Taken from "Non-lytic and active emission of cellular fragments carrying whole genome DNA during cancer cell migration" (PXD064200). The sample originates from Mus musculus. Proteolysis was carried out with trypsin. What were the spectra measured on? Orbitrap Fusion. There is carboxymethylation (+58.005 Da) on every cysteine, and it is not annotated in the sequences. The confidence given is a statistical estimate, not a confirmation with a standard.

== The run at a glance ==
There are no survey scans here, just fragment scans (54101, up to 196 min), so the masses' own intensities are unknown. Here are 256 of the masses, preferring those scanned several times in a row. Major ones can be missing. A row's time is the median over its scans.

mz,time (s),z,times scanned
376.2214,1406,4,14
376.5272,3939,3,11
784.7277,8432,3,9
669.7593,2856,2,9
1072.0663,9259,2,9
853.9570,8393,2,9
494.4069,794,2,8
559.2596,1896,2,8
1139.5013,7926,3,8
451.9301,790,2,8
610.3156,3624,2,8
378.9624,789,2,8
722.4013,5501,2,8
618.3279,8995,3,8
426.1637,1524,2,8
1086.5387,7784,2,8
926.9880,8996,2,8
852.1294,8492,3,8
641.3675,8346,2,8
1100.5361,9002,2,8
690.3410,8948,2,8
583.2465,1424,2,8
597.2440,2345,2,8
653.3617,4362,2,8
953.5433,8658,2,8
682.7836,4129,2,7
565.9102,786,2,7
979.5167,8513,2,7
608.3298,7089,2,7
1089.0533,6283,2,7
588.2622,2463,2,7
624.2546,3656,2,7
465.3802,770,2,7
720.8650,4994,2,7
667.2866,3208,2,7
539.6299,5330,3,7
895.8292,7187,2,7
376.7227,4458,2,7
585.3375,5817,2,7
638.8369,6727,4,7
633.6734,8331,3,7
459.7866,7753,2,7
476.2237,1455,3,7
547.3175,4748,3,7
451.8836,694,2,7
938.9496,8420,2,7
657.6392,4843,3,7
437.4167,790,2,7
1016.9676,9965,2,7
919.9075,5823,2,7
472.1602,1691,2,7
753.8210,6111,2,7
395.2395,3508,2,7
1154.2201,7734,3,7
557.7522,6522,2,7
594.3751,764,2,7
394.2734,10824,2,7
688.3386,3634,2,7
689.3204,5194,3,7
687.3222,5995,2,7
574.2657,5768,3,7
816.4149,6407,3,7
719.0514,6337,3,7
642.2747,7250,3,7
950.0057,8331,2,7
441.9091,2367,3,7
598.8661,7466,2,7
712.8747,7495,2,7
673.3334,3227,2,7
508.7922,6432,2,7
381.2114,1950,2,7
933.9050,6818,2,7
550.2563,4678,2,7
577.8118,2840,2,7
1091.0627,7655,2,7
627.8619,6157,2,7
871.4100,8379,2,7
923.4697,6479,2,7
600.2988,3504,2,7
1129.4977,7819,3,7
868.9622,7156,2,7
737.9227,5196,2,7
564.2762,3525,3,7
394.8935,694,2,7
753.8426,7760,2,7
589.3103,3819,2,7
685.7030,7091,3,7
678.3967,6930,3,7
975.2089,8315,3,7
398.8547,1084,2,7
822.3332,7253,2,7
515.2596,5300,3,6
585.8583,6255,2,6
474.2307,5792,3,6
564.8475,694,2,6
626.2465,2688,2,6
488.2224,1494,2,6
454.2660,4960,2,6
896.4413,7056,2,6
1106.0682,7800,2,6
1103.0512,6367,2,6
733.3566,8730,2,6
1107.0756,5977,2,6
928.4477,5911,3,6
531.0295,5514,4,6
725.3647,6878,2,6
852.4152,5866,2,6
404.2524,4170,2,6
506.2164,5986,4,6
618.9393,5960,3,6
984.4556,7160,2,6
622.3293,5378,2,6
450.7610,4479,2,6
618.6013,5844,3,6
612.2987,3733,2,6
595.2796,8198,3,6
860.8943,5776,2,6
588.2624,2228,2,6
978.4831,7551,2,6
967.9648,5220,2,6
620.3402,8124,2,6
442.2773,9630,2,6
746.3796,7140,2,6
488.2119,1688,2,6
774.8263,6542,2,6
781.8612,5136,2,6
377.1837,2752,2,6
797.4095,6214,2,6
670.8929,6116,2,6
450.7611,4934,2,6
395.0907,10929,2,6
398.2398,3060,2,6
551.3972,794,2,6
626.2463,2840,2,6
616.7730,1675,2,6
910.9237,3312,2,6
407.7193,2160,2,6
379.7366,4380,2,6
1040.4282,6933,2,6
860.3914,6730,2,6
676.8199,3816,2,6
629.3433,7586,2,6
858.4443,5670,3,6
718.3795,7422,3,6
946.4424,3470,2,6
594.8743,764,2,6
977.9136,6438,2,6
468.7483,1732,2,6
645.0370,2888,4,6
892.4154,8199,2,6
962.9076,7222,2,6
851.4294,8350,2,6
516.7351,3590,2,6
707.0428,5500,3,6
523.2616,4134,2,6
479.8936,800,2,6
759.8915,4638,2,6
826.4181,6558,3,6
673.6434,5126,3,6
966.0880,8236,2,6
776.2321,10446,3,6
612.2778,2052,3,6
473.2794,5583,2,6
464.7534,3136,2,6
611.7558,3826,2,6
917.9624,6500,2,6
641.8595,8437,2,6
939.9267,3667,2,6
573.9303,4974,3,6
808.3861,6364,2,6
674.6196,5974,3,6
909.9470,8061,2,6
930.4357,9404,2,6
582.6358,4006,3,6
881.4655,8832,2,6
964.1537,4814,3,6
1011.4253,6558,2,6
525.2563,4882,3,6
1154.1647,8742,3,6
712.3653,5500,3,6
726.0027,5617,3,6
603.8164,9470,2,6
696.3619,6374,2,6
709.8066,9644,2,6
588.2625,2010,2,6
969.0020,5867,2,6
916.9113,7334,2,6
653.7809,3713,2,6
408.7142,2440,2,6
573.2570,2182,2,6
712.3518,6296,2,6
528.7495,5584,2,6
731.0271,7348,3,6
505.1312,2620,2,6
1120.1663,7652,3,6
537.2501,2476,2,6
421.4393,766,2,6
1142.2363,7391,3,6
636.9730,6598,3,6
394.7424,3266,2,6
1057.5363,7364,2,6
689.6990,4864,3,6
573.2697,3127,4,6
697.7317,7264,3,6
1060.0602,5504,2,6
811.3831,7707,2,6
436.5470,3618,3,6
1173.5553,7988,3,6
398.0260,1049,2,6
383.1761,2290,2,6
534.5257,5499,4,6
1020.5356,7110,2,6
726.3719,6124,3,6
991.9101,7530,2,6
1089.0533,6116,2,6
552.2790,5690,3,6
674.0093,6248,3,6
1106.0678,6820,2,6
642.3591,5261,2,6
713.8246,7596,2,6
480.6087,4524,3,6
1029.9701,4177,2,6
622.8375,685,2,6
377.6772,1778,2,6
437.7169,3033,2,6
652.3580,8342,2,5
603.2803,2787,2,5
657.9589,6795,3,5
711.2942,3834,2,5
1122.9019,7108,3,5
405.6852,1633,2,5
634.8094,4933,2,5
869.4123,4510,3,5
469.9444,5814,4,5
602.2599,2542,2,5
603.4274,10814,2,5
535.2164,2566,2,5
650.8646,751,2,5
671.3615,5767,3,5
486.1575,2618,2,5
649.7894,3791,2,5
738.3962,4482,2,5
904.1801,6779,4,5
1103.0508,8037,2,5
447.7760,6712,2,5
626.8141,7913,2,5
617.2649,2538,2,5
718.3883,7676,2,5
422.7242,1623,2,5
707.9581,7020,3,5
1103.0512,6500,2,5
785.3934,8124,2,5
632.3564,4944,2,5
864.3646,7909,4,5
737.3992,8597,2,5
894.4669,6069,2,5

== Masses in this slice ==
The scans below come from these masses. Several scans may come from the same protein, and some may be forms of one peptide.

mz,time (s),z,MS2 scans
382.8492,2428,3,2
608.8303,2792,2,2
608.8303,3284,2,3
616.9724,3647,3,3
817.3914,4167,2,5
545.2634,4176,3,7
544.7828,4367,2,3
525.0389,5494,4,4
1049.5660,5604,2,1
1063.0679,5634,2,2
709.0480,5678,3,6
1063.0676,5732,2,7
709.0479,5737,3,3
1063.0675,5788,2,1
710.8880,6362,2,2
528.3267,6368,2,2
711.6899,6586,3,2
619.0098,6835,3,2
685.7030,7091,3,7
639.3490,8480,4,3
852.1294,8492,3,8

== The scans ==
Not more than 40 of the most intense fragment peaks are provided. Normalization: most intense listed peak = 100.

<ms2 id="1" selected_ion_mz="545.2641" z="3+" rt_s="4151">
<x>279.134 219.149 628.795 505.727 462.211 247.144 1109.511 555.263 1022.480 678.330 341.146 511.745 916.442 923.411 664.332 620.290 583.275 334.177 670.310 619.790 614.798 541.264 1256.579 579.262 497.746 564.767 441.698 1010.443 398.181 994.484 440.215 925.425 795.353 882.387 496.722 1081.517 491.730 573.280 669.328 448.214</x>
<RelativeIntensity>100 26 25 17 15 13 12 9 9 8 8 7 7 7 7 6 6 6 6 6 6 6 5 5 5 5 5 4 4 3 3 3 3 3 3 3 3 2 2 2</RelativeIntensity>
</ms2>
Matches:
#1 VFSPGPHGHPDQVPY (prob. 80%)
Peaks accounted for:
279.134: y2
219.149: a2
628.795: b12 2+
247.144: b2
678.330: b13 2+
341.146: int PDQ
916.442: b9
620.290: b12-H2O 2+ isotope
583.275: int PGPHGH
334.177: b3
619.790: b12-H2O 2+
1256.579: b12
564.767: b11 2+
440.215: int PDQV
669.328: b13-H2O 2+

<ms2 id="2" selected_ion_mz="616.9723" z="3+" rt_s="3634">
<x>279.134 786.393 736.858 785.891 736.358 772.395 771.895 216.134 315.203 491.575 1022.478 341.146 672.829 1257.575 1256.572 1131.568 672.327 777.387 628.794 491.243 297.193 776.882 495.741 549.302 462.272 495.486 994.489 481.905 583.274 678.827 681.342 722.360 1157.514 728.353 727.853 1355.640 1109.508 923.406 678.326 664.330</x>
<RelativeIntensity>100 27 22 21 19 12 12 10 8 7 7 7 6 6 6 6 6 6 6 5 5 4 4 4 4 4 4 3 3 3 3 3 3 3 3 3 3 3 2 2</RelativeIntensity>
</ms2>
Matches:
#1 SKVFSPGPHGHPDQVPY (prob. 99%)
Peaks accounted for:
279.134: y2
786.393: b15 2+ isotope
736.858: b14 2+ isotope
785.891: b15 2+
736.358: b14 2+
216.134: b2
315.203: b3
341.146: int PDQ
672.829: b13 2+ isotope
1131.568: b11
672.327: b13 2+
777.387: b15-H2O 2+ isotope
297.193: b3-H2O
776.882: b15-H2O 2+
549.302: b5
462.272: b4
583.274: int PGPHGH

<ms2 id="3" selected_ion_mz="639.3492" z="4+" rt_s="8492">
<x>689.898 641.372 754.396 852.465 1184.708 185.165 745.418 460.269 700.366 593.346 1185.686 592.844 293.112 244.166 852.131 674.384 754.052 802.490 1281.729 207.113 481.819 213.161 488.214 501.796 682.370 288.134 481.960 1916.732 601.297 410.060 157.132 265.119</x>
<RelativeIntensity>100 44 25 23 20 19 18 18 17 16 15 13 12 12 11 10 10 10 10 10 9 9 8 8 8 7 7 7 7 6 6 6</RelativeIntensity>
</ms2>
Matches:
#1 IVTWEAIAYEPPPWVKPFVSPK (prob. 90%)
Peaks accounted for:
689.898: y12 2+
641.372: y11 2+
852.465: parent 3+ isotope
185.165: a2
745.418: y13-H2O 2+
460.269: y12 3+
700.366: b6
593.346: y10 2+ isotope
592.844: y10 2+
293.112: int YE
244.166: y2
852.131: parent 3+
674.384: y6
802.490: y7
1281.729: y11
213.161: b2
488.214: int TWEA
288.134: int TW
265.119: int YE-CO

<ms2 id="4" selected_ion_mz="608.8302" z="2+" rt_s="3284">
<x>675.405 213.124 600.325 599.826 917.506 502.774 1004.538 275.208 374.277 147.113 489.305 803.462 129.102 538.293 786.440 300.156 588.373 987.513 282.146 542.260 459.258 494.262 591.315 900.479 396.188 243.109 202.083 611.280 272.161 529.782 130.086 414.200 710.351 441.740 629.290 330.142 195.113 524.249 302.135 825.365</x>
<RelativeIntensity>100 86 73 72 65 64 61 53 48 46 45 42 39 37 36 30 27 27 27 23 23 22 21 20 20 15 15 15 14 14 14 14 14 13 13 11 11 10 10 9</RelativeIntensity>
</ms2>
Matches:
#1 [Formyl]-IASNQSVDVKK (prob. 90%)
Peaks accounted for:
675.405: y6
213.124: b2
600.325: parent-H2O 2+ isotope
599.826: parent-H2O 2+
917.506: y8
502.774: y9 2+
1004.538: y9
275.208: y2
374.277: y3
147.113: y1
489.305: y4
803.462: y7
129.102: y1-H2O
538.293: y10 2+
786.440: y7-NH3
300.156: b3
588.373: y5
987.513: y9-NH3
282.146: b3-H2O
542.260: b5
459.258: y8 2+
494.262: y9-NH3 2+
900.479: y8-NH3
396.188: b4-H2O
243.109: int NQ
202.083: int SN
611.280: b6-H2O
272.161: a3
529.782: y10-NH3 2+
130.086: y1-NH3
414.200: b4
710.351: b7-H2O
629.290: b6
330.142: int SNQ
195.113: b2-H2O
524.249: b5-H2O
302.135: int SVD

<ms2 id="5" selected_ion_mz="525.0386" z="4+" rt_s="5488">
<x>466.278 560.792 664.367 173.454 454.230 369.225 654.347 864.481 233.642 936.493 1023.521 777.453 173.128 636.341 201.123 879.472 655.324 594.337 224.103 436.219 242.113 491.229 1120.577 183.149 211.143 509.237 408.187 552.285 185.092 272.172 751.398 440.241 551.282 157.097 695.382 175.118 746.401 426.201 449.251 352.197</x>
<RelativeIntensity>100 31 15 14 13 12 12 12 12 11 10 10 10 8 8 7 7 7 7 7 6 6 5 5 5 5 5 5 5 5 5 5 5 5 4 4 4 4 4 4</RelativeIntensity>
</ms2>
Matches:
#1 LSPSPTAPILPSGPSTQPPPR (prob. 99%)
Peaks accounted for:
466.278: y4
560.792: y11 2+
454.230: int PSPTA
369.225: y3
654.347: b7
864.481: b9
233.642: y4 2+
936.493: y9
1023.521: y10
173.128: a2
636.341: b7-H2O
201.123: b2
879.472: y8
594.337: y5
224.103: int PSG-H2O
242.113: int PSG
1120.577: y11
183.149: int PI-CO
211.143: int PI
185.092: int SP
272.172: y2
751.398: b8
440.241: y8 2+
551.282: int PSPTAP
157.097: int SP-CO
695.382: y6
175.118: y1
426.201: int PSGPS
449.251: y4-NH3
352.197: y3-NH3

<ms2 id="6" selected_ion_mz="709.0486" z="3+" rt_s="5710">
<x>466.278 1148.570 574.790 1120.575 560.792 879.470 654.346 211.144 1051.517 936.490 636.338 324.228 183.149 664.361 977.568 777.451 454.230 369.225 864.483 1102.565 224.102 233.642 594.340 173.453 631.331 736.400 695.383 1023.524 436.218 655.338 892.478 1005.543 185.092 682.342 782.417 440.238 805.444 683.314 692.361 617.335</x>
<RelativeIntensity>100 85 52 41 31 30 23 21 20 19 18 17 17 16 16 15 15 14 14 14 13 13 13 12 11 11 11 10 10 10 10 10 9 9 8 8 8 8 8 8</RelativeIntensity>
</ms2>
Matches: unassigned

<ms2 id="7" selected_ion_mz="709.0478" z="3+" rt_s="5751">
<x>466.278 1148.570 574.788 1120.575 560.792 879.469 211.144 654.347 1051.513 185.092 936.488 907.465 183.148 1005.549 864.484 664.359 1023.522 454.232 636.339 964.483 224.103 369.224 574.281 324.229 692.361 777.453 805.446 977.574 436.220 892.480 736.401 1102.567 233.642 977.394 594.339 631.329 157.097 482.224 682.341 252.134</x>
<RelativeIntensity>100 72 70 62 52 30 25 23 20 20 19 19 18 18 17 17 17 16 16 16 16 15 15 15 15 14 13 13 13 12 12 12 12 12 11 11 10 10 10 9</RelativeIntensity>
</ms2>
Matches:
#1 LSPSPTAPILPSGPS[Formyl]TQPPPR (prob. 25%)
#2 LSPSPTAPILPSGPST[Formyl]QPPPR (prob. 10%)
Localization is not certain.
Peaks accounted for (top candidate):
466.278: y4
1148.570: y11
574.788: y11 2+
211.144: int PI
654.347: b7
1051.513: y10
185.092: int SP
907.465: y8
183.148: int PI-CO
864.484: b9
454.232: y8 2+
636.339: b7-H2O
964.483: y9
369.224: y3
324.229: int PIL
977.574: b10
736.401: y14 2+
233.642: y4 2+
594.339: y5
631.329: y12 2+
157.097: int SP-CO

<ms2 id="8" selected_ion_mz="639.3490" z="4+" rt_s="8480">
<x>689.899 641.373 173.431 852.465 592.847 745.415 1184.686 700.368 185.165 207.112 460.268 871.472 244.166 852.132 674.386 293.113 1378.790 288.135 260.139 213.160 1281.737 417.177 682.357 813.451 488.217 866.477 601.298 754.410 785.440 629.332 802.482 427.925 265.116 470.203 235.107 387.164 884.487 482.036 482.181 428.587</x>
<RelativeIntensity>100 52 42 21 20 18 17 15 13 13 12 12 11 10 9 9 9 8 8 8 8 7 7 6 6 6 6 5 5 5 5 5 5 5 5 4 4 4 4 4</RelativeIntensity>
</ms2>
Same precursor as scan 3 and at about the same time. The peaks in common include that scan's y2, y6, y7, y10 2+, y11, y11 2+, y12 2+ and y12 3+.
Matches:
#1 IVTWEAIAYEPPPWVKPFVSPK (prob. 99%)
Peaks accounted for:
689.899: y12 2+
641.373: y11 2+
852.465: parent 3+ isotope
592.847: y10 2+
745.415: y13-H2O 2+
1184.686: y10
700.368: b6
185.165: a2
207.112: int AY-CO
460.268: y12 3+
871.472: y15 2+
244.166: y2
852.132: parent 3+
674.386: y6
293.113: int YE
1378.790: y12
288.135: int TW
260.139: int TW-CO
213.160: b2
1281.737: y11
417.177: int TWE
682.357: b6-H2O
813.451: b7
488.217: int TWEA
866.477: b8-H2O
629.332: b5
802.482: y7
265.116: int YE-CO
235.107: int AY
387.164: int WEA
884.487: b8

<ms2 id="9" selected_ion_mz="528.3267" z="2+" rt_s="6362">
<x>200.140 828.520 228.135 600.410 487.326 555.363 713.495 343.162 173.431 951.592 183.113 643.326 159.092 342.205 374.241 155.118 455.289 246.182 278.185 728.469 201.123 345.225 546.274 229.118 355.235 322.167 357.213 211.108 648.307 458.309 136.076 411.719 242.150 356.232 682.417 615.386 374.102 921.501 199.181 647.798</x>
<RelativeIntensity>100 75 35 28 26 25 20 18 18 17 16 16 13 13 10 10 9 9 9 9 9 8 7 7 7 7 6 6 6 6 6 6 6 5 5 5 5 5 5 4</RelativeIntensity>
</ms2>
Matches:
#1 NLDIILQVK (prob. 99%)
Peaks accounted for:
200.140: a2
828.520: y7
228.135: b2
600.410: y5
487.326: y4
713.495: y6
343.162: b3
342.205: int LDI
374.241: y3
455.289: int LDII
246.182: y2
201.123: int LD-CO
229.118: int LD
355.235: int ILQ
357.213: y3-NH3
211.108: b2-NH3
242.150: int LQ
356.232: y3-H2O
682.417: b6

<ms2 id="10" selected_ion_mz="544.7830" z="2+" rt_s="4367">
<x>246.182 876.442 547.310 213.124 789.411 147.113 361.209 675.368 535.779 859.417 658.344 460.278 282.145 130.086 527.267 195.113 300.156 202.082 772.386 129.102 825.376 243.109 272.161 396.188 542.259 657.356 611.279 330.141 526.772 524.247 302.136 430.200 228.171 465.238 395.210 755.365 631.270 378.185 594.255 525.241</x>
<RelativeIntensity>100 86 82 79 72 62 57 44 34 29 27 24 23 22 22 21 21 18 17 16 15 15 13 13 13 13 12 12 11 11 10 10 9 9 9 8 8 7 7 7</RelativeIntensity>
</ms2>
Compared with scan 4, this peptide measures about 128.09 Da lighter. Shared peaks include scan 4's b2, b3, b5 and y1. Moved by the same mass: scan 4's y3 to 246.182 (y2 here), y4 to 361.209 (y3 here), y5 to 460.278 (y4 here), y6 to 547.310 (y5 here), y7 to 675.368 (y6 here).
Matches:
#1 [Formyl]-IASNQSVDVK (prob. 90%)
Peaks accounted for:
246.182: y2
876.442: y8
547.310: y5
213.124: b2
789.411: y7
147.113: y1
361.209: y3
675.368: y6
535.779: parent-H2O 2+
859.417: y8-NH3
658.344: y6-NH3
460.278: y4
282.145: b3-H2O
130.086: y1-NH3
195.113: b2-H2O
300.156: b3
202.082: int SN
772.386: y7-NH3
129.102: y1-H2O
825.376: b8-H2O
243.109: int NQ
272.161: a3
396.188: b4-H2O
542.259: b5
657.356: y6-H2O
611.279: b6-H2O
330.141: int SNQ
524.247: b5-H2O
302.136: int SVD
228.171: y2-H2O
465.238: y9-H2O 2+
395.210: y7 2+

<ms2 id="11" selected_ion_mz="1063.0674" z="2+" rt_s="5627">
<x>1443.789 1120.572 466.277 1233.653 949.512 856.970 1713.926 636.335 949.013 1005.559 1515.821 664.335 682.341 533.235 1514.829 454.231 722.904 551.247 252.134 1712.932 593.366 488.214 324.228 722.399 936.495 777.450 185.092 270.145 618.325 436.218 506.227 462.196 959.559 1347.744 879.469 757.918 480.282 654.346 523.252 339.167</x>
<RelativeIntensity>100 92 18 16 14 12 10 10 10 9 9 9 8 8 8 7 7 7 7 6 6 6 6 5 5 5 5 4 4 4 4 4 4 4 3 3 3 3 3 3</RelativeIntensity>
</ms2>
Matches:
#1 [Formyl]-LSPSPTAPILPSGPSTQPPPR (prob. 20%)
#2 LS[Formyl]PSPTAPILPSGPSTQPPPR (prob. 15%)
Localization is not certain.
Peaks accounted for (top candidate):
1443.789: y14
1120.572: y11
466.277: y4
1233.653: y12
949.512: y19 2+ isotope
856.970: y17 2+
1713.926: y17 isotope
949.013: y19 2+
1005.559: b10
1515.821: y15 isotope
664.335: b7-H2O
682.341: b7
1514.829: y15
454.231: int PSPTA
722.904: y14 2+ isotope
252.134: int PTA-H2O
1712.932: y17
593.366: int PTAPIL
324.228: int PIL
722.399: y14 2+
936.495: y9
185.092: int SP
270.145: int PTA
879.469: y8
757.918: y15 2+
480.282: int PTAPI
654.346: a7
339.167: int PSGP

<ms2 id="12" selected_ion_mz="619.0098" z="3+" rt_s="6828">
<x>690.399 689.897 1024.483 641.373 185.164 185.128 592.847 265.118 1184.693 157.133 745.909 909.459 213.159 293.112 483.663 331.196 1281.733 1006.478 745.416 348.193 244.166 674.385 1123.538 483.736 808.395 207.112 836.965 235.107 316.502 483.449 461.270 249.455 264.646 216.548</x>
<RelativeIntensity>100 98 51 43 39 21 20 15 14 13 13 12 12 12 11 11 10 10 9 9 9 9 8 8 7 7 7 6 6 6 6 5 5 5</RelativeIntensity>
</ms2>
Compared with scan 8, this peptide measures about 699.36 Da lighter. The peaks in common include that scan's y2, y6, y10, y10 2+, y11, y11 2+ and y12 2+. Shifted by that mass: scan 8's b8 to 185.128 (b2 here).
Matches:
#1 IAYEPPPWVKPFVSPK (prob. 99%)
Peaks accounted for:
690.399: y12 2+ isotope
689.897: y12 2+
641.373: y11 2+
185.128: b2
592.847: y10 2+
265.118: int YE-CO
1184.693: y10
157.133: a2
745.909: y13-NH3 2+
293.112: int YE
331.196: y3
1281.733: y11
745.416: y13-H2O 2+
348.193: b3
244.166: y2
674.385: y6
207.112: int AY-CO
235.107: int AY

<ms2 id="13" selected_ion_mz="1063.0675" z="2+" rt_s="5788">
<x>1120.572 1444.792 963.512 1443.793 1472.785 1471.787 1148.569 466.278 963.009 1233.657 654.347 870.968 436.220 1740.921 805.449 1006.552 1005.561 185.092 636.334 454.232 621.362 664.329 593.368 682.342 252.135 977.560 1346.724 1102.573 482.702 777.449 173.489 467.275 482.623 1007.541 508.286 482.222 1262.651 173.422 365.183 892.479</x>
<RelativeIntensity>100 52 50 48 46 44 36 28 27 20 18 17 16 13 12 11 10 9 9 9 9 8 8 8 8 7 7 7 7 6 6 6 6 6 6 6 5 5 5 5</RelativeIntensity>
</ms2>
Matches:
#1 LSPSPT[Formyl]APILPSGPSTQPPPR (prob. 35%)
Peaks accounted for:
1120.572: y11
1444.792: y14 isotope
963.512: y19 2+ isotope
1443.793: y14
466.278: y4
963.009: y19 2+
1233.657: y12
654.347: a7
870.968: y17 2+
1740.921: y17
1005.561: b10
185.092: int SP
621.362: int PT[Formyl]APIL
664.329: b7-H2O
682.342: b7
977.560: a10
1102.573: y11-H2O
482.222: int PSPT[Formyl]A
892.479: b9

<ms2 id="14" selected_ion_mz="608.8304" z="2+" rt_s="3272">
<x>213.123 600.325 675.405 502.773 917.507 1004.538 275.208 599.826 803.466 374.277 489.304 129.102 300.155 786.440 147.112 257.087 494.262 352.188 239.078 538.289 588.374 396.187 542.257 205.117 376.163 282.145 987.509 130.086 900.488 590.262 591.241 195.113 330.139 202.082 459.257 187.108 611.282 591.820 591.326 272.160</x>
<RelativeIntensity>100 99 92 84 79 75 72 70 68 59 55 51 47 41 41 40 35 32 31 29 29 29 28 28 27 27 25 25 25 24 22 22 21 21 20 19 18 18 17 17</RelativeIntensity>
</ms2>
The same precursor as scan 4 and at about the same time. Recurring here: that scan's y5, y6, y7, y8, y8 2+, y9, y9 2+ and y10 2+.
Matches:
#1 [Formyl]-IASNQSVDVKK (prob. 90%)
Peaks accounted for:
213.123: b2
600.325: parent-H2O 2+ isotope
675.405: y6
502.773: y9 2+
917.507: y8
1004.538: y9
275.208: y2
599.826: parent-H2O 2+
803.466: y7
374.277: y3
489.304: y4
129.102: y1-H2O
300.155: b3
786.440: y7-NH3
147.112: y1
494.262: y9-NH3 2+
538.289: y10 2+
588.374: y5
396.187: b4-H2O
542.257: b5
282.145: b3-H2O
987.509: y9-NH3
130.086: y1-NH3
900.488: y8-NH3
195.113: b2-H2O
330.139: int SNQ
202.082: int SN
459.257: y8 2+
187.108: int SV
611.282: b6-H2O
272.160: a3

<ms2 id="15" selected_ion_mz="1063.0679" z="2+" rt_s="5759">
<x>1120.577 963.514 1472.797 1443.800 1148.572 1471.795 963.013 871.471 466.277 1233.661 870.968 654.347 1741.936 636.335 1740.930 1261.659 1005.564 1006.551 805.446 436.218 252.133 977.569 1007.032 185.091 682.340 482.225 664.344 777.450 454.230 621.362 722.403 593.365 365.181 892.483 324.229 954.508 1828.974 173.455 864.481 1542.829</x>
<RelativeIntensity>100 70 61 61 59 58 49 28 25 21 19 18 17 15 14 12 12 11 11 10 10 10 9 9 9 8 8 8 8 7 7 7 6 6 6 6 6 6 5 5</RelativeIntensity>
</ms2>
Matches:
#1 LSPSPTAPILPSGPS[Formyl]TQPPPR (prob. 15%)
#2 LSPSPTAPILPS[Formyl]GPSTQPPPR (prob. 15%)
#3 LSPSPTAPILPSGPST[Formyl]QPPPR (prob. 5%)
Localization is not certain.
Peaks accounted for (top candidate):
963.514: y19 2+ isotope
1472.797: y14 isotope
1148.572: y11
1471.795: y14
963.013: y19 2+
871.471: y17 2+ isotope
466.277: y4
870.968: y17 2+
654.347: b7
1741.936: y17 isotope
636.335: b7-H2O
1740.930: y17
1261.659: y12
977.569: b10
454.230: int PSPTA
593.365: int PTAPIL
324.229: int PIL
864.481: b9
1542.829: y15

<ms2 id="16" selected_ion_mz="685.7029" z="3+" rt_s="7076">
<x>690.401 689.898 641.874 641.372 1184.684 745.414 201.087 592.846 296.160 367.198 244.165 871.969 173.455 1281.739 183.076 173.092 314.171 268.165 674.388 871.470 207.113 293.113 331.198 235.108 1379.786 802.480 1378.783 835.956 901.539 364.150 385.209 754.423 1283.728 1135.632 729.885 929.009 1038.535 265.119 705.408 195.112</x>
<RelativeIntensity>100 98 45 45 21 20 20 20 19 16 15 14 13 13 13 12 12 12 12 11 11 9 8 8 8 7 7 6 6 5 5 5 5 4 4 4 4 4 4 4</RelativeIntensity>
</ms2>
Relative to scan 12, this peptide measures about 200.08 Da heavier. The peaks in common include that scan's y2, y3, y6, y10, y10 2+, y11, y11 2+ and y12 2+. Shifted by that mass: that scan's b2 to 385.209 (b4 here).
Matches:
#1 EAIAYEPPPWVKPFVSPK (prob. 99%)
Peaks accounted for:
690.401: y12 2+ isotope
689.898: y12 2+
641.874: y11 2+ isotope
641.372: y11 2+
1184.684: y10
745.414: y13-H2O 2+
201.087: b2
592.846: y10 2+
296.160: b3-H2O
367.198: b4-H2O
244.165: y2
871.969: y15 2+ isotope
1281.739: y11
183.076: b2-H2O
173.092: a2
314.171: b3
674.388: y6
871.470: y15 2+
207.113: int AY-CO
293.113: int YE
331.198: y3
235.108: int AY
1379.786: y12 isotope
802.480: y7
1378.783: y12
835.956: y14 2+
364.150: int AYE
385.209: b4
754.423: y13 2+
265.119: int YE-CO
705.408: int PPPWVK
195.112: int PP

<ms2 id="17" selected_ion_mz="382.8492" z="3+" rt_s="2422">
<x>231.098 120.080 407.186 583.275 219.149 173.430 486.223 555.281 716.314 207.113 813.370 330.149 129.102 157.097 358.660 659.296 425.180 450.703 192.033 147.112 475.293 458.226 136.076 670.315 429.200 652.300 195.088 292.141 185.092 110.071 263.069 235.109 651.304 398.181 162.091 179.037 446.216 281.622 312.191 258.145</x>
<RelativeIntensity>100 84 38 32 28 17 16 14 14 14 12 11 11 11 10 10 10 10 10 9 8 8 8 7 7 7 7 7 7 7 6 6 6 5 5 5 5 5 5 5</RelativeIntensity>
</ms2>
Matches:
#1 VFSPGPHGHPD (prob. 99%)
Peaks accounted for:
231.098: y2
120.080: Imm-F
407.186: y8 2+
583.275: int PGPHGH
219.149: a2
716.314: y7
207.113: int FS-CO
813.370: y8
330.149: y6 2+
157.097: int SP-CO
358.660: y7 2+
659.296: y6
425.180: y4
450.703: y9 2+
429.200: int PHGH
195.088: int HG
292.141: int GPH
185.092: int SP
110.071: Imm-H
235.109: int FS
398.181: y8-H2O 2+
446.216: int PGPHG
281.622: y5 2+

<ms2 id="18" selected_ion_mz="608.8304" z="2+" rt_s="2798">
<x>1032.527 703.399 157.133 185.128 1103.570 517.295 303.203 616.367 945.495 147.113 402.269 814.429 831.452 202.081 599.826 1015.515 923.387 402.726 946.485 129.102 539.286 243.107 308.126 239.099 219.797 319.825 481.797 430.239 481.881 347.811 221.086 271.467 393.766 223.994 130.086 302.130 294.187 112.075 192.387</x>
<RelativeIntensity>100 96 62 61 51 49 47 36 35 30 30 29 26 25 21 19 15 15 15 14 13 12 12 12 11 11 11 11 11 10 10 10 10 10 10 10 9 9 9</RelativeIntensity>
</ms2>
Matches:
#1 IASNQSVDVK[Formyl]K (prob. 90%)
Peaks accounted for:
1032.527: y9
703.399: y6
157.133: a2
185.128: b2
1103.570: y10
517.295: y4
303.203: y2
616.367: y5
945.495: y8
147.113: y1
402.269: y3
814.429: y7-NH3
831.452: y7
202.081: int SN
599.826: parent-H2O 2+
1015.515: y9-NH3
129.102: y1-H2O
243.107: int NQ
130.086: y1-NH3

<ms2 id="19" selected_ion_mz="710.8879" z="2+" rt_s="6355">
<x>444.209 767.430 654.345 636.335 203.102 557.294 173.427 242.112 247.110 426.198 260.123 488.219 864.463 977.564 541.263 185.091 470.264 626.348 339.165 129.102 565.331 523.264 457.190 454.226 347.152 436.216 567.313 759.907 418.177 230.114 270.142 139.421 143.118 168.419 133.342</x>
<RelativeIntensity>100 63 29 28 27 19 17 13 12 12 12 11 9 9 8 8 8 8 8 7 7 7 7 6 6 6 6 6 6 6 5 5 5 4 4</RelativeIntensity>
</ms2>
Against scan 5, the neutral mass is about 676.36 Da lighter. Shared peaks include that scan's b7. Shifted by that mass: that scan's y8 to 203.102 (y2 here), y9 to 260.123 (y3 here), y10 to 347.152 (y4 here), y11 to 444.209 (y5 here).
Matches:
#1 LSPSPTAPILPSGPS (prob. 90%)
Peaks accounted for:
444.209: y5
767.430: y8
654.345: b7
636.335: b7-H2O
203.102: y2
557.294: y6
242.112: y3-H2O
426.198: y5-H2O
260.123: y3
977.564: b10
185.091: y2-H2O
626.348: a7
339.165: int PSGP
565.331: int PILPSG
454.226: int PSPTA
347.152: y4
270.142: int PTA

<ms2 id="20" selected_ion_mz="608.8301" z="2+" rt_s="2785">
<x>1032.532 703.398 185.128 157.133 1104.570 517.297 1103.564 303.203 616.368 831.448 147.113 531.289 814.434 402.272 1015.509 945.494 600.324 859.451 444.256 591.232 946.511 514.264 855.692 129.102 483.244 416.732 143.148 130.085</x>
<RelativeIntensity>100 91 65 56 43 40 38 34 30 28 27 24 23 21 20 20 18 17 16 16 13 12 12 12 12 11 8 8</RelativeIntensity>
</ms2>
Same precursor as scan 18 and at about the same time. Shared peaks include scan 18's y3, y4, y5, y6, y7, y8, y9 and y10.
Matches:
#1 IASNQSVDVK[Formyl]K (prob. 90%)
Peaks accounted for:
1032.532: y9
703.398: y6
185.128: b2
157.133: a2
1104.570: y10 isotope
517.297: y4
1103.564: y10
303.203: y2
616.368: y5
831.448: y7
147.113: y1
814.434: y7-NH3
402.272: y3
1015.509: y9-NH3
945.494: y8
600.324: parent-NH3 2+
514.264: b5
129.102: y1-H2O
130.085: y1-NH3

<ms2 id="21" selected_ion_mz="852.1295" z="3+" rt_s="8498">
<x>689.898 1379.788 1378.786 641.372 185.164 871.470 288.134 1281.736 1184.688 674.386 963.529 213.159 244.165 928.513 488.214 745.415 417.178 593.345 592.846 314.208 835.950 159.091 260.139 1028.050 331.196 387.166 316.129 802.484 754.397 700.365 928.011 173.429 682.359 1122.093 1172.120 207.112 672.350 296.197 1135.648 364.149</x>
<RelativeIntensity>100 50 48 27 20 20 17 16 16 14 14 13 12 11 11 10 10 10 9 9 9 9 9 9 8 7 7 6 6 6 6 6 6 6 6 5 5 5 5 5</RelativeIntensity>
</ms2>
Same neutral mass as scan 8, in a different charge state and at about the same time. The peaks in common include that scan's y7, y10, y10 2+, y11, y11 2+, y12, y12 2+ and y15 2+.
Matches:
#1 IVTWEAIAYEPPPWVKPFVSPK (prob. 99%)
Peaks accounted for:
689.898: y12 2+
1379.788: y12 isotope
1378.786: y12
641.372: y11 2+
185.164: a2
871.470: y15 2+
288.134: int TW
1281.736: y11
1184.688: y10
674.386: y6
963.529: y17 2+
213.159: b2
244.165: y2
928.513: y16 2+ isotope
488.214: int TWEA
745.415: y13-H2O 2+
417.178: int TWE
593.345: y10 2+ isotope
592.846: y10 2+
314.208: b3
835.950: y14 2+
159.091: Imm-W
260.139: int TW-CO
1028.050: y18 2+
331.196: y3
387.166: int WEA
316.129: int WE
802.484: y7
700.365: b6
928.011: y16 2+
682.359: b6-H2O
296.197: b3-H2O
364.149: int AYE

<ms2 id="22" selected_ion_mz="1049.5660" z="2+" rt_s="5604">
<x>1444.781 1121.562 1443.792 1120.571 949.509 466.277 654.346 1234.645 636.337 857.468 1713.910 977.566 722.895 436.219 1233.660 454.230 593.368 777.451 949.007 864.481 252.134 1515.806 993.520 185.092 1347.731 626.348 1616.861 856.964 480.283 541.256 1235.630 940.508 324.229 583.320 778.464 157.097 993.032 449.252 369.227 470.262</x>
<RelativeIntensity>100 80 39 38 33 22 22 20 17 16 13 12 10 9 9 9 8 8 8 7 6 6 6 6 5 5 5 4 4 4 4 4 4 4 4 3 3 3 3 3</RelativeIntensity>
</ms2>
Against scan 5, the neutral mass is about 0.99 Da heavier. Recurring here: that scan's b7, b9, y3 and y4. Moved by the same mass: scan 5's y11 to 1121.562.
Matches:
#1 LSPSPTAPILPSGPSTQ[Deamidated]PPPR (prob. 90%)
Peaks accounted for:
1444.781: y14
1121.562: y11
949.509: y19 2+
466.277: y4
654.346: b7
1234.645: y12
636.337: b7-H2O
857.468: y17 2+
1713.910: y17
977.566: b10
722.895: y14 2+
454.230: int PSPTA
593.368: int PTAPIL
864.481: b9
1515.806: y15
185.092: int SP
1347.731: y13
626.348: a7
1616.861: y16
480.283: int PTAPI
940.508: y19-H2O 2+
324.229: int PIL
157.097: int SP-CO
993.032: y20 2+
449.252: y4-NH3
369.227: y3

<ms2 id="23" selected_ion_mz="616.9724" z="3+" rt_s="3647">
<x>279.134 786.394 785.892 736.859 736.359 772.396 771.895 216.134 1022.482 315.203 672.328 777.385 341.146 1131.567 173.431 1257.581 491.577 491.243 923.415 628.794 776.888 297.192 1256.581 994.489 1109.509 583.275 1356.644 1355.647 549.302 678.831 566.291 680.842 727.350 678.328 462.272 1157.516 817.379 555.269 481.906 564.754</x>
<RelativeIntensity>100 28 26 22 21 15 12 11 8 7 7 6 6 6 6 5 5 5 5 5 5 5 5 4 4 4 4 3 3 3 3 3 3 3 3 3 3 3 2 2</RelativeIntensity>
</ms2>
Same precursor as scan 2 and at about the same time. Recurring here: scan 2's b3, b4, b5, b11, b13 2+, b14 2+, b15 2+ and y2.
Matches:
#1 SKVFSPGPHGHPDQVPY (prob. 99%)
Peaks accounted for:
279.134: y2
786.394: b15 2+ isotope
785.892: b15 2+
736.859: b14 2+ isotope
736.359: b14 2+
216.134: b2
315.203: b3
672.328: b13 2+
777.385: b15-NH3 2+
341.146: int PDQ
1131.567: b11
776.888: b15-H2O 2+
297.192: b3-H2O
583.275: int PGPHGH
549.302: b5
566.291: b11 2+
727.350: b14-H2O 2+
462.272: b4

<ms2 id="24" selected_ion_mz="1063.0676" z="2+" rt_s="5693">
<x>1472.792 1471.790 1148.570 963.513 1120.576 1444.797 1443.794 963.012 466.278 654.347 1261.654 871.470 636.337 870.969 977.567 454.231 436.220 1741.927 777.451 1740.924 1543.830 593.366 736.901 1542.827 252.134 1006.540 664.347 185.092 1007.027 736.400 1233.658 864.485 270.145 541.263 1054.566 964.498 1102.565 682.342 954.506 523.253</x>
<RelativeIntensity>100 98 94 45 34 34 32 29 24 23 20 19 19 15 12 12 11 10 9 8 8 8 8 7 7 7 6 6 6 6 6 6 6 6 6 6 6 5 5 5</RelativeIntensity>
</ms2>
Matches:
#1 LSPSPTAPILPSGPS[Formyl]TQPPPR (prob. 25%)
#2 LSPSPTAPILPSGPST[Formyl]QPPPR (prob. 10%)
Localization is not certain.
Peaks accounted for (top candidate):
1472.792: y14 isotope
1471.790: y14
1148.570: y11
963.513: y19 2+ isotope
963.012: y19 2+
466.278: y4
654.347: b7
1261.654: y12
871.470: y17 2+ isotope
636.337: b7-H2O
870.969: y17 2+
977.567: b10
454.231: int PSPTA
1741.927: y17 isotope
1740.924: y17
1543.830: y15 isotope
593.366: int PTAPIL
736.901: y14 2+ isotope
1542.827: y15
252.134: int PTA-H2O
185.092: int SP
736.400: y14 2+
864.485: b9
270.145: int PTA
1054.566: parent-NH3 2+
954.506: y19-NH3 2+

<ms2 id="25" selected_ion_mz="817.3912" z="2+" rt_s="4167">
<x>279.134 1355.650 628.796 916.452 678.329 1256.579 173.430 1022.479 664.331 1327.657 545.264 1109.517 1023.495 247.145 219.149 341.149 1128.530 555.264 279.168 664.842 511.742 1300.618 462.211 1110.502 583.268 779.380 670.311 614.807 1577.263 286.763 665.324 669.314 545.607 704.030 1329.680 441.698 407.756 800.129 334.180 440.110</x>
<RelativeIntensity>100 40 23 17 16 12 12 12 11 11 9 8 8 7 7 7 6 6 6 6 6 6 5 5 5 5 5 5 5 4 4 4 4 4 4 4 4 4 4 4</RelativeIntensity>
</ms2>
Relative to scan 2, this peptide measures about 215.13 Da lighter. Shared peaks include scan 2's y2. Shifted by that mass, divided by the ion's charge: that scan's b4 to 247.145 (b2 here), b5 to 334.180 (b3 here), b11 to 916.452 (b9 here), b14 2+ to 628.796 (b12 2+ here), b15 2+ to 678.329 (b13 2+ here).
Matches:
#1 VFSPGPHGHPDQVPY (prob. 99%)
Peaks accounted for:
279.134: y2
1355.650: b13
628.796: b12 2+
916.452: b9
678.329: b13 2+
1256.579: b12
1327.657: a13
247.145: b2
219.149: a2
341.149: int PDQ
1128.530: b11
1300.618: y12
1110.502: b11-H2O
779.380: b8
669.314: b13-H2O 2+
334.180: b3

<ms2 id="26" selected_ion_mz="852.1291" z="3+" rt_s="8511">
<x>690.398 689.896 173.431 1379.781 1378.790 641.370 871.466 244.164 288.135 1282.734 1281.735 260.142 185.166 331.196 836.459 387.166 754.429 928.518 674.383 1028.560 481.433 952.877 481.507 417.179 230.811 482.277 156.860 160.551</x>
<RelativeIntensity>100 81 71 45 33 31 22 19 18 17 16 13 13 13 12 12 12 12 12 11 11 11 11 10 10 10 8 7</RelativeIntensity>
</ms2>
The same precursor as scan 21 and at about the same time. The peaks in common include scan 21's y2, y3, y6, y11, y11 2+, y12, y12 2+ and y15 2+.
Matches:
#1 IVTWEAIAYEPPPWVKPFVSPK (prob. 90%)
Peaks accounted for:
690.398: y12 2+ isotope
689.896: y12 2+
1378.790: y12
641.370: y11 2+
871.466: y15 2+
244.164: y2
288.135: int TW
1282.734: y11 isotope
1281.735: y11
185.166: a2
331.196: y3
387.166: int WEA
754.429: y13 2+
674.383: y6
417.179: int TWE
482.277: b4-H2O

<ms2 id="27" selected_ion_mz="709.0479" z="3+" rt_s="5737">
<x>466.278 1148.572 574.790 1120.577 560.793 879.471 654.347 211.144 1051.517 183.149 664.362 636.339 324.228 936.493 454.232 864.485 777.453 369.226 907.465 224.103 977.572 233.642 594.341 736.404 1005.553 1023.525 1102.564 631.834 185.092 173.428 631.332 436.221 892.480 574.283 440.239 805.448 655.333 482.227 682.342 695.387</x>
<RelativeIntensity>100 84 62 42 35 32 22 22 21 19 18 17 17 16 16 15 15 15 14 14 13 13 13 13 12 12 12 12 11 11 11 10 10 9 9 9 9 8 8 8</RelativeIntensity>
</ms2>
Relative to scan 5, this peptide measures about 28.00 Da heavier. The peaks in common include scan 5's y3, y4, y4 2+, y5, y6, y8, y8 2+ and y9. Shifted by that mass, divided by the ion's charge: that scan's y10 to 1051.517, y11 to 1148.572, y11 2+ to 574.790.
Matches:
#1 LSPSPTAPILPS[Formyl]GPSTQPPPR (prob. 80%)
Peaks accounted for:
466.278: y4
1148.572: y11
574.790: y11 2+
879.471: y8
654.347: b7
211.144: int PI
1051.517: y10
183.149: int PI-CO
636.339: b7-H2O
324.228: int PIL
936.493: y9
454.232: int PSPTA
864.485: b9
369.226: y3
977.572: b10
233.642: y4 2+
594.341: y5
736.404: y14 2+
631.834: y12 2+ isotope
185.092: int SP
631.332: y12 2+
440.239: y8 2+
695.387: y6

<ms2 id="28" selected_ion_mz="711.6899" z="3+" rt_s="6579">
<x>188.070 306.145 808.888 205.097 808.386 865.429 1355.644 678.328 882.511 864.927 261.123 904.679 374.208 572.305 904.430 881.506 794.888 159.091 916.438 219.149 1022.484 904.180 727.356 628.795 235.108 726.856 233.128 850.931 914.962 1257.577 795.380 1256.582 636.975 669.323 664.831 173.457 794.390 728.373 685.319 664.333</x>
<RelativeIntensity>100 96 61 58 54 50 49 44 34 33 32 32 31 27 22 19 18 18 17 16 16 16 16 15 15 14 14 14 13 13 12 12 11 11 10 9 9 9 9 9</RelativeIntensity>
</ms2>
Compared with scan 25, the neutral mass is about 499.28 Da heavier. Recurring here: scan 25's b9, b12, b12 2+, b13 and b13 2+.
Matches:
#1 VFSPGPHGHPDQVPYIVTW (prob. 90%)
Peaks accounted for:
306.145: y2
808.888: b15 2+ isotope
205.097: y1
808.386: b15 2+
865.429: b16 2+ isotope
1355.644: b13
678.328: b13 2+
864.927: b16 2+
261.123: int PY
374.208: int PYI
159.091: Imm-W
916.438: b9
219.149: a2
727.356: b14 2+ isotope
628.795: b12 2+
235.108: int FS
726.856: b14 2+
233.128: int PY-CO
1257.577: b12 isotope
1256.582: b12
669.323: b13-H2O 2+

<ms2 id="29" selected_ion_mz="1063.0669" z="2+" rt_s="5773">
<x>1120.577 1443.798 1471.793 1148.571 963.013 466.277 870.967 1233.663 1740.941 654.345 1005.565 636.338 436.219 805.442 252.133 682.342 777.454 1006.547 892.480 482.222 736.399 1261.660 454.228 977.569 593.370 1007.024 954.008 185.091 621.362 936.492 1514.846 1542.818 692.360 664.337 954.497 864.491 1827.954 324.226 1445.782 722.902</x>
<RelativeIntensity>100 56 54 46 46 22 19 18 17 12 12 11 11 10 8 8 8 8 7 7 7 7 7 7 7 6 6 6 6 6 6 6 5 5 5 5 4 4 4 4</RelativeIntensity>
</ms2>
Matches:
#1 LSPSPTAPILPS[Formyl]GPSTQPPPR (prob. 25%)
Peaks accounted for:
1471.793: y14
1148.571: y11
963.013: y19 2+
466.277: y4
870.967: y17 2+
1740.941: y17
654.345: b7
636.338: b7-H2O
736.399: y14 2+
1261.660: y12
454.228: int PSPTA
977.569: b10
593.370: int PTAPIL
954.008: y19-H2O 2+
185.091: int SP
936.492: y9
1542.818: y15
954.497: y19-NH3 2+
864.491: b9
1827.954: y18
324.226: int PIL

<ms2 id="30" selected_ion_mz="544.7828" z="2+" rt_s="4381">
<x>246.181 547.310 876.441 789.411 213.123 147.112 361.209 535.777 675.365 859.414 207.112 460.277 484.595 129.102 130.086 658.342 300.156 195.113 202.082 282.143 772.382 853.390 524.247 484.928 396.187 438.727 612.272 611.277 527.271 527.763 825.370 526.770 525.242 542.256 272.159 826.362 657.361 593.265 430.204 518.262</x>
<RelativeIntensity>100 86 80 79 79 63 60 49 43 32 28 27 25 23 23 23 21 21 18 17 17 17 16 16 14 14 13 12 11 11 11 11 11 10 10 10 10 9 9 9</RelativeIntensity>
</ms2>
Same precursor as scan 10 and at about the same time. Recurring here: scan 10's y1, y2, y3, y4, y5, y6, y7 and y8.
Matches:
#1 [Formyl]-IASNQSVDVK (prob. 90%)
Peaks accounted for:
246.181: y2
547.310: y5
876.441: y8
789.411: y7
213.123: b2
147.112: y1
361.209: y3
535.777: parent-H2O 2+
675.365: y6
859.414: y8-NH3
460.277: y4
129.102: y1-H2O
130.086: y1-NH3
658.342: y6-NH3
300.156: b3
195.113: b2-H2O
202.082: int SN
282.143: b3-H2O
772.382: y7-NH3
524.247: b5-H2O
396.187: b4-H2O
438.727: y8 2+
611.277: b6-H2O
825.370: b8-H2O
542.256: b5
272.159: a3
826.362: b8-NH3
657.361: y6-H2O

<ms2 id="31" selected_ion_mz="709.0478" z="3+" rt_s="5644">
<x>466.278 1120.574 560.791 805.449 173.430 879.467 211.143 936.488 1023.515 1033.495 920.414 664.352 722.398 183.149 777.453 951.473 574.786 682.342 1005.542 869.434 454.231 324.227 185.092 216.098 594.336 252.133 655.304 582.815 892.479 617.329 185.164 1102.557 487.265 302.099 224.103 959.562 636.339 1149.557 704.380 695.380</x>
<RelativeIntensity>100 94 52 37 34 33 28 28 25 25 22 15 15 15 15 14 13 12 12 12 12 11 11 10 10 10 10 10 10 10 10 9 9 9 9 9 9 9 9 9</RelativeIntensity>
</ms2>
Matches:
#1 [Formyl]-LSPSPTAPILPSGPSTQPPPR (prob. 15%)
#2 LS[Formyl]PSPTAPILPSGPSTQPPPR (prob. 10%)
#3 LSPS[Formyl]PTAPILPSGPSTQPPPR (prob. 10%)
Localization is not certain.
Peaks accounted for (top candidate):
466.278: y4
1120.574: y11
560.791: y11 2+
879.467: y8
211.143: int PI
936.488: y9
1023.515: y10
722.398: y14 2+
183.149: int PI-CO
682.342: b7
1005.542: b10
454.231: int PSPTA
324.227: int PIL
185.092: int SP
594.336: y5
892.479: b9
617.329: y12 2+
1102.557: y11-H2O
695.380: y6

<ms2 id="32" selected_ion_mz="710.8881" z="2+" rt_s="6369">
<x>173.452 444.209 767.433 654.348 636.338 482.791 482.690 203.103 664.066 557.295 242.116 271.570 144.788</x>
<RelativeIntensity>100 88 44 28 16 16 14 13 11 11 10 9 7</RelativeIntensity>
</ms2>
Same precursor as scan 19 and at about the same time. Recurring here: scan 19's b7, y2, y5, y6 and y8.
Matches:
#1 LSPSPTAPILPSGPS (prob. 90%)
Peaks accounted for:
444.209: y5
767.433: y8
654.348: b7
636.338: b7-H2O
203.103: y2
557.295: y6
242.116: y3-H2O

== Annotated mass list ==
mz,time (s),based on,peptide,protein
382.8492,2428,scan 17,VFSPGPHGHPD,Gag-Pol polyprotein (A0A7S8ZXC7)
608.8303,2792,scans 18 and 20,IASNQSVDVK[Formyl]K,Gag-Pol polyprotein (A0A7S8ZXC7)
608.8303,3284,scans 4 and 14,[Formyl]-IASNQSVDVKK,Gag-Pol polyprotein (A0A7S8ZXC7)
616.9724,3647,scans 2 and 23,SKVFSPGPHGHPDQVPY,Gag-Pol polyprotein (A0A7S8ZXC7)
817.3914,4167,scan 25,VFSPGPHGHPDQVPY,Gag-Pol polyprotein (A0A7S8ZXC7)
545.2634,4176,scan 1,VFSPGPHGHPDQVPY (uncertain),"Gag-Pol polyprotein (A0A7S8ZXC7), if the peptide is right"
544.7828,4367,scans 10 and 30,[Formyl]-IASNQSVDVK,Gag-Pol polyprotein (A0A7S8ZXC7)
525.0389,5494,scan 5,LSPSPTAPILPSGPSTQPPPR,Gag-Pol polyprotein (A0A7S8ZXC7)
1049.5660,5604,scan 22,LSPSPTAPILPSGPSTQ[Deamidated]PPPR,Gag-Pol polyprotein (A0A7S8ZXC7)
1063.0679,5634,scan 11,[Formyl]-LSPSPTAPILPSGPSTQPPPR (only a guess),"Gag-Pol polyprotein (A0A7S8ZXC7), if the peptide is right"
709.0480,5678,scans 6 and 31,[Formyl]-LSPSPTAPILPSGPSTQPPPR (only a guess),"Gag-Pol polyprotein (A0A7S8ZXC7), if the peptide is right"
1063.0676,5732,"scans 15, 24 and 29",LSPSPTAPILPS[Formyl]GPSTQPPPR (only a guess),"Gag-Pol polyprotein (A0A7S8ZXC7), if the peptide is right"
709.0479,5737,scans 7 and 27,LSPSPTAPILPS[Formyl]GPSTQPPPR (uncertain),"Gag-Pol polyprotein (A0A7S8ZXC7), if the peptide is right"
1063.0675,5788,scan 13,LSPSPT[Formyl]APILPSGPSTQPPPR (only a guess),"Gag-Pol polyprotein (A0A7S8ZXC7), if the peptide is right"
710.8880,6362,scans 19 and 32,LSPSPTAPILPSGPS,Gag-Pol polyprotein (A0A7S8ZXC7)
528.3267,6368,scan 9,NLDIILQVK,Gag-Pol polyprotein (A0A7S8ZXC7)
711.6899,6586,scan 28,VFSPGPHGHPDQVPYIVTW,Gag-Pol polyprotein (A0A7S8ZXC7)
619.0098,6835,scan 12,IAYEPPPWVKPFVSPK,Gag-Pol polyprotein (A0A7S8ZXC7)
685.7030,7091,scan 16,EAIAYEPPPWVKPFVSPK,Gag-Pol polyprotein (A0A7S8ZXC7)
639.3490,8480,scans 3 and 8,IVTWEAIAYEPPPWVKPFVSPK,Gag-Pol polyprotein (A0A7S8ZXC7)
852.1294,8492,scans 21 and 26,IVTWEAIAYEPPPWVKPFVSPK,Gag-Pol polyprotein (A0A7S8ZXC7)

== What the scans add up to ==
- Scans 2, 3, 4, 5, 8, 9, 10, 12, 14, 16, 17, 18, 19, 20, 21, 22, 23, 25, 26, 28, 30 and 32: 12 peptides of Gag-Pol polyprotein (A0A7S8ZXC7). These scans cover residues 22-32 and 57-125 of its 1734 residues. Scans 1, 7, 11, 13, 15, 24, 27, 29 and 31 may belong here too.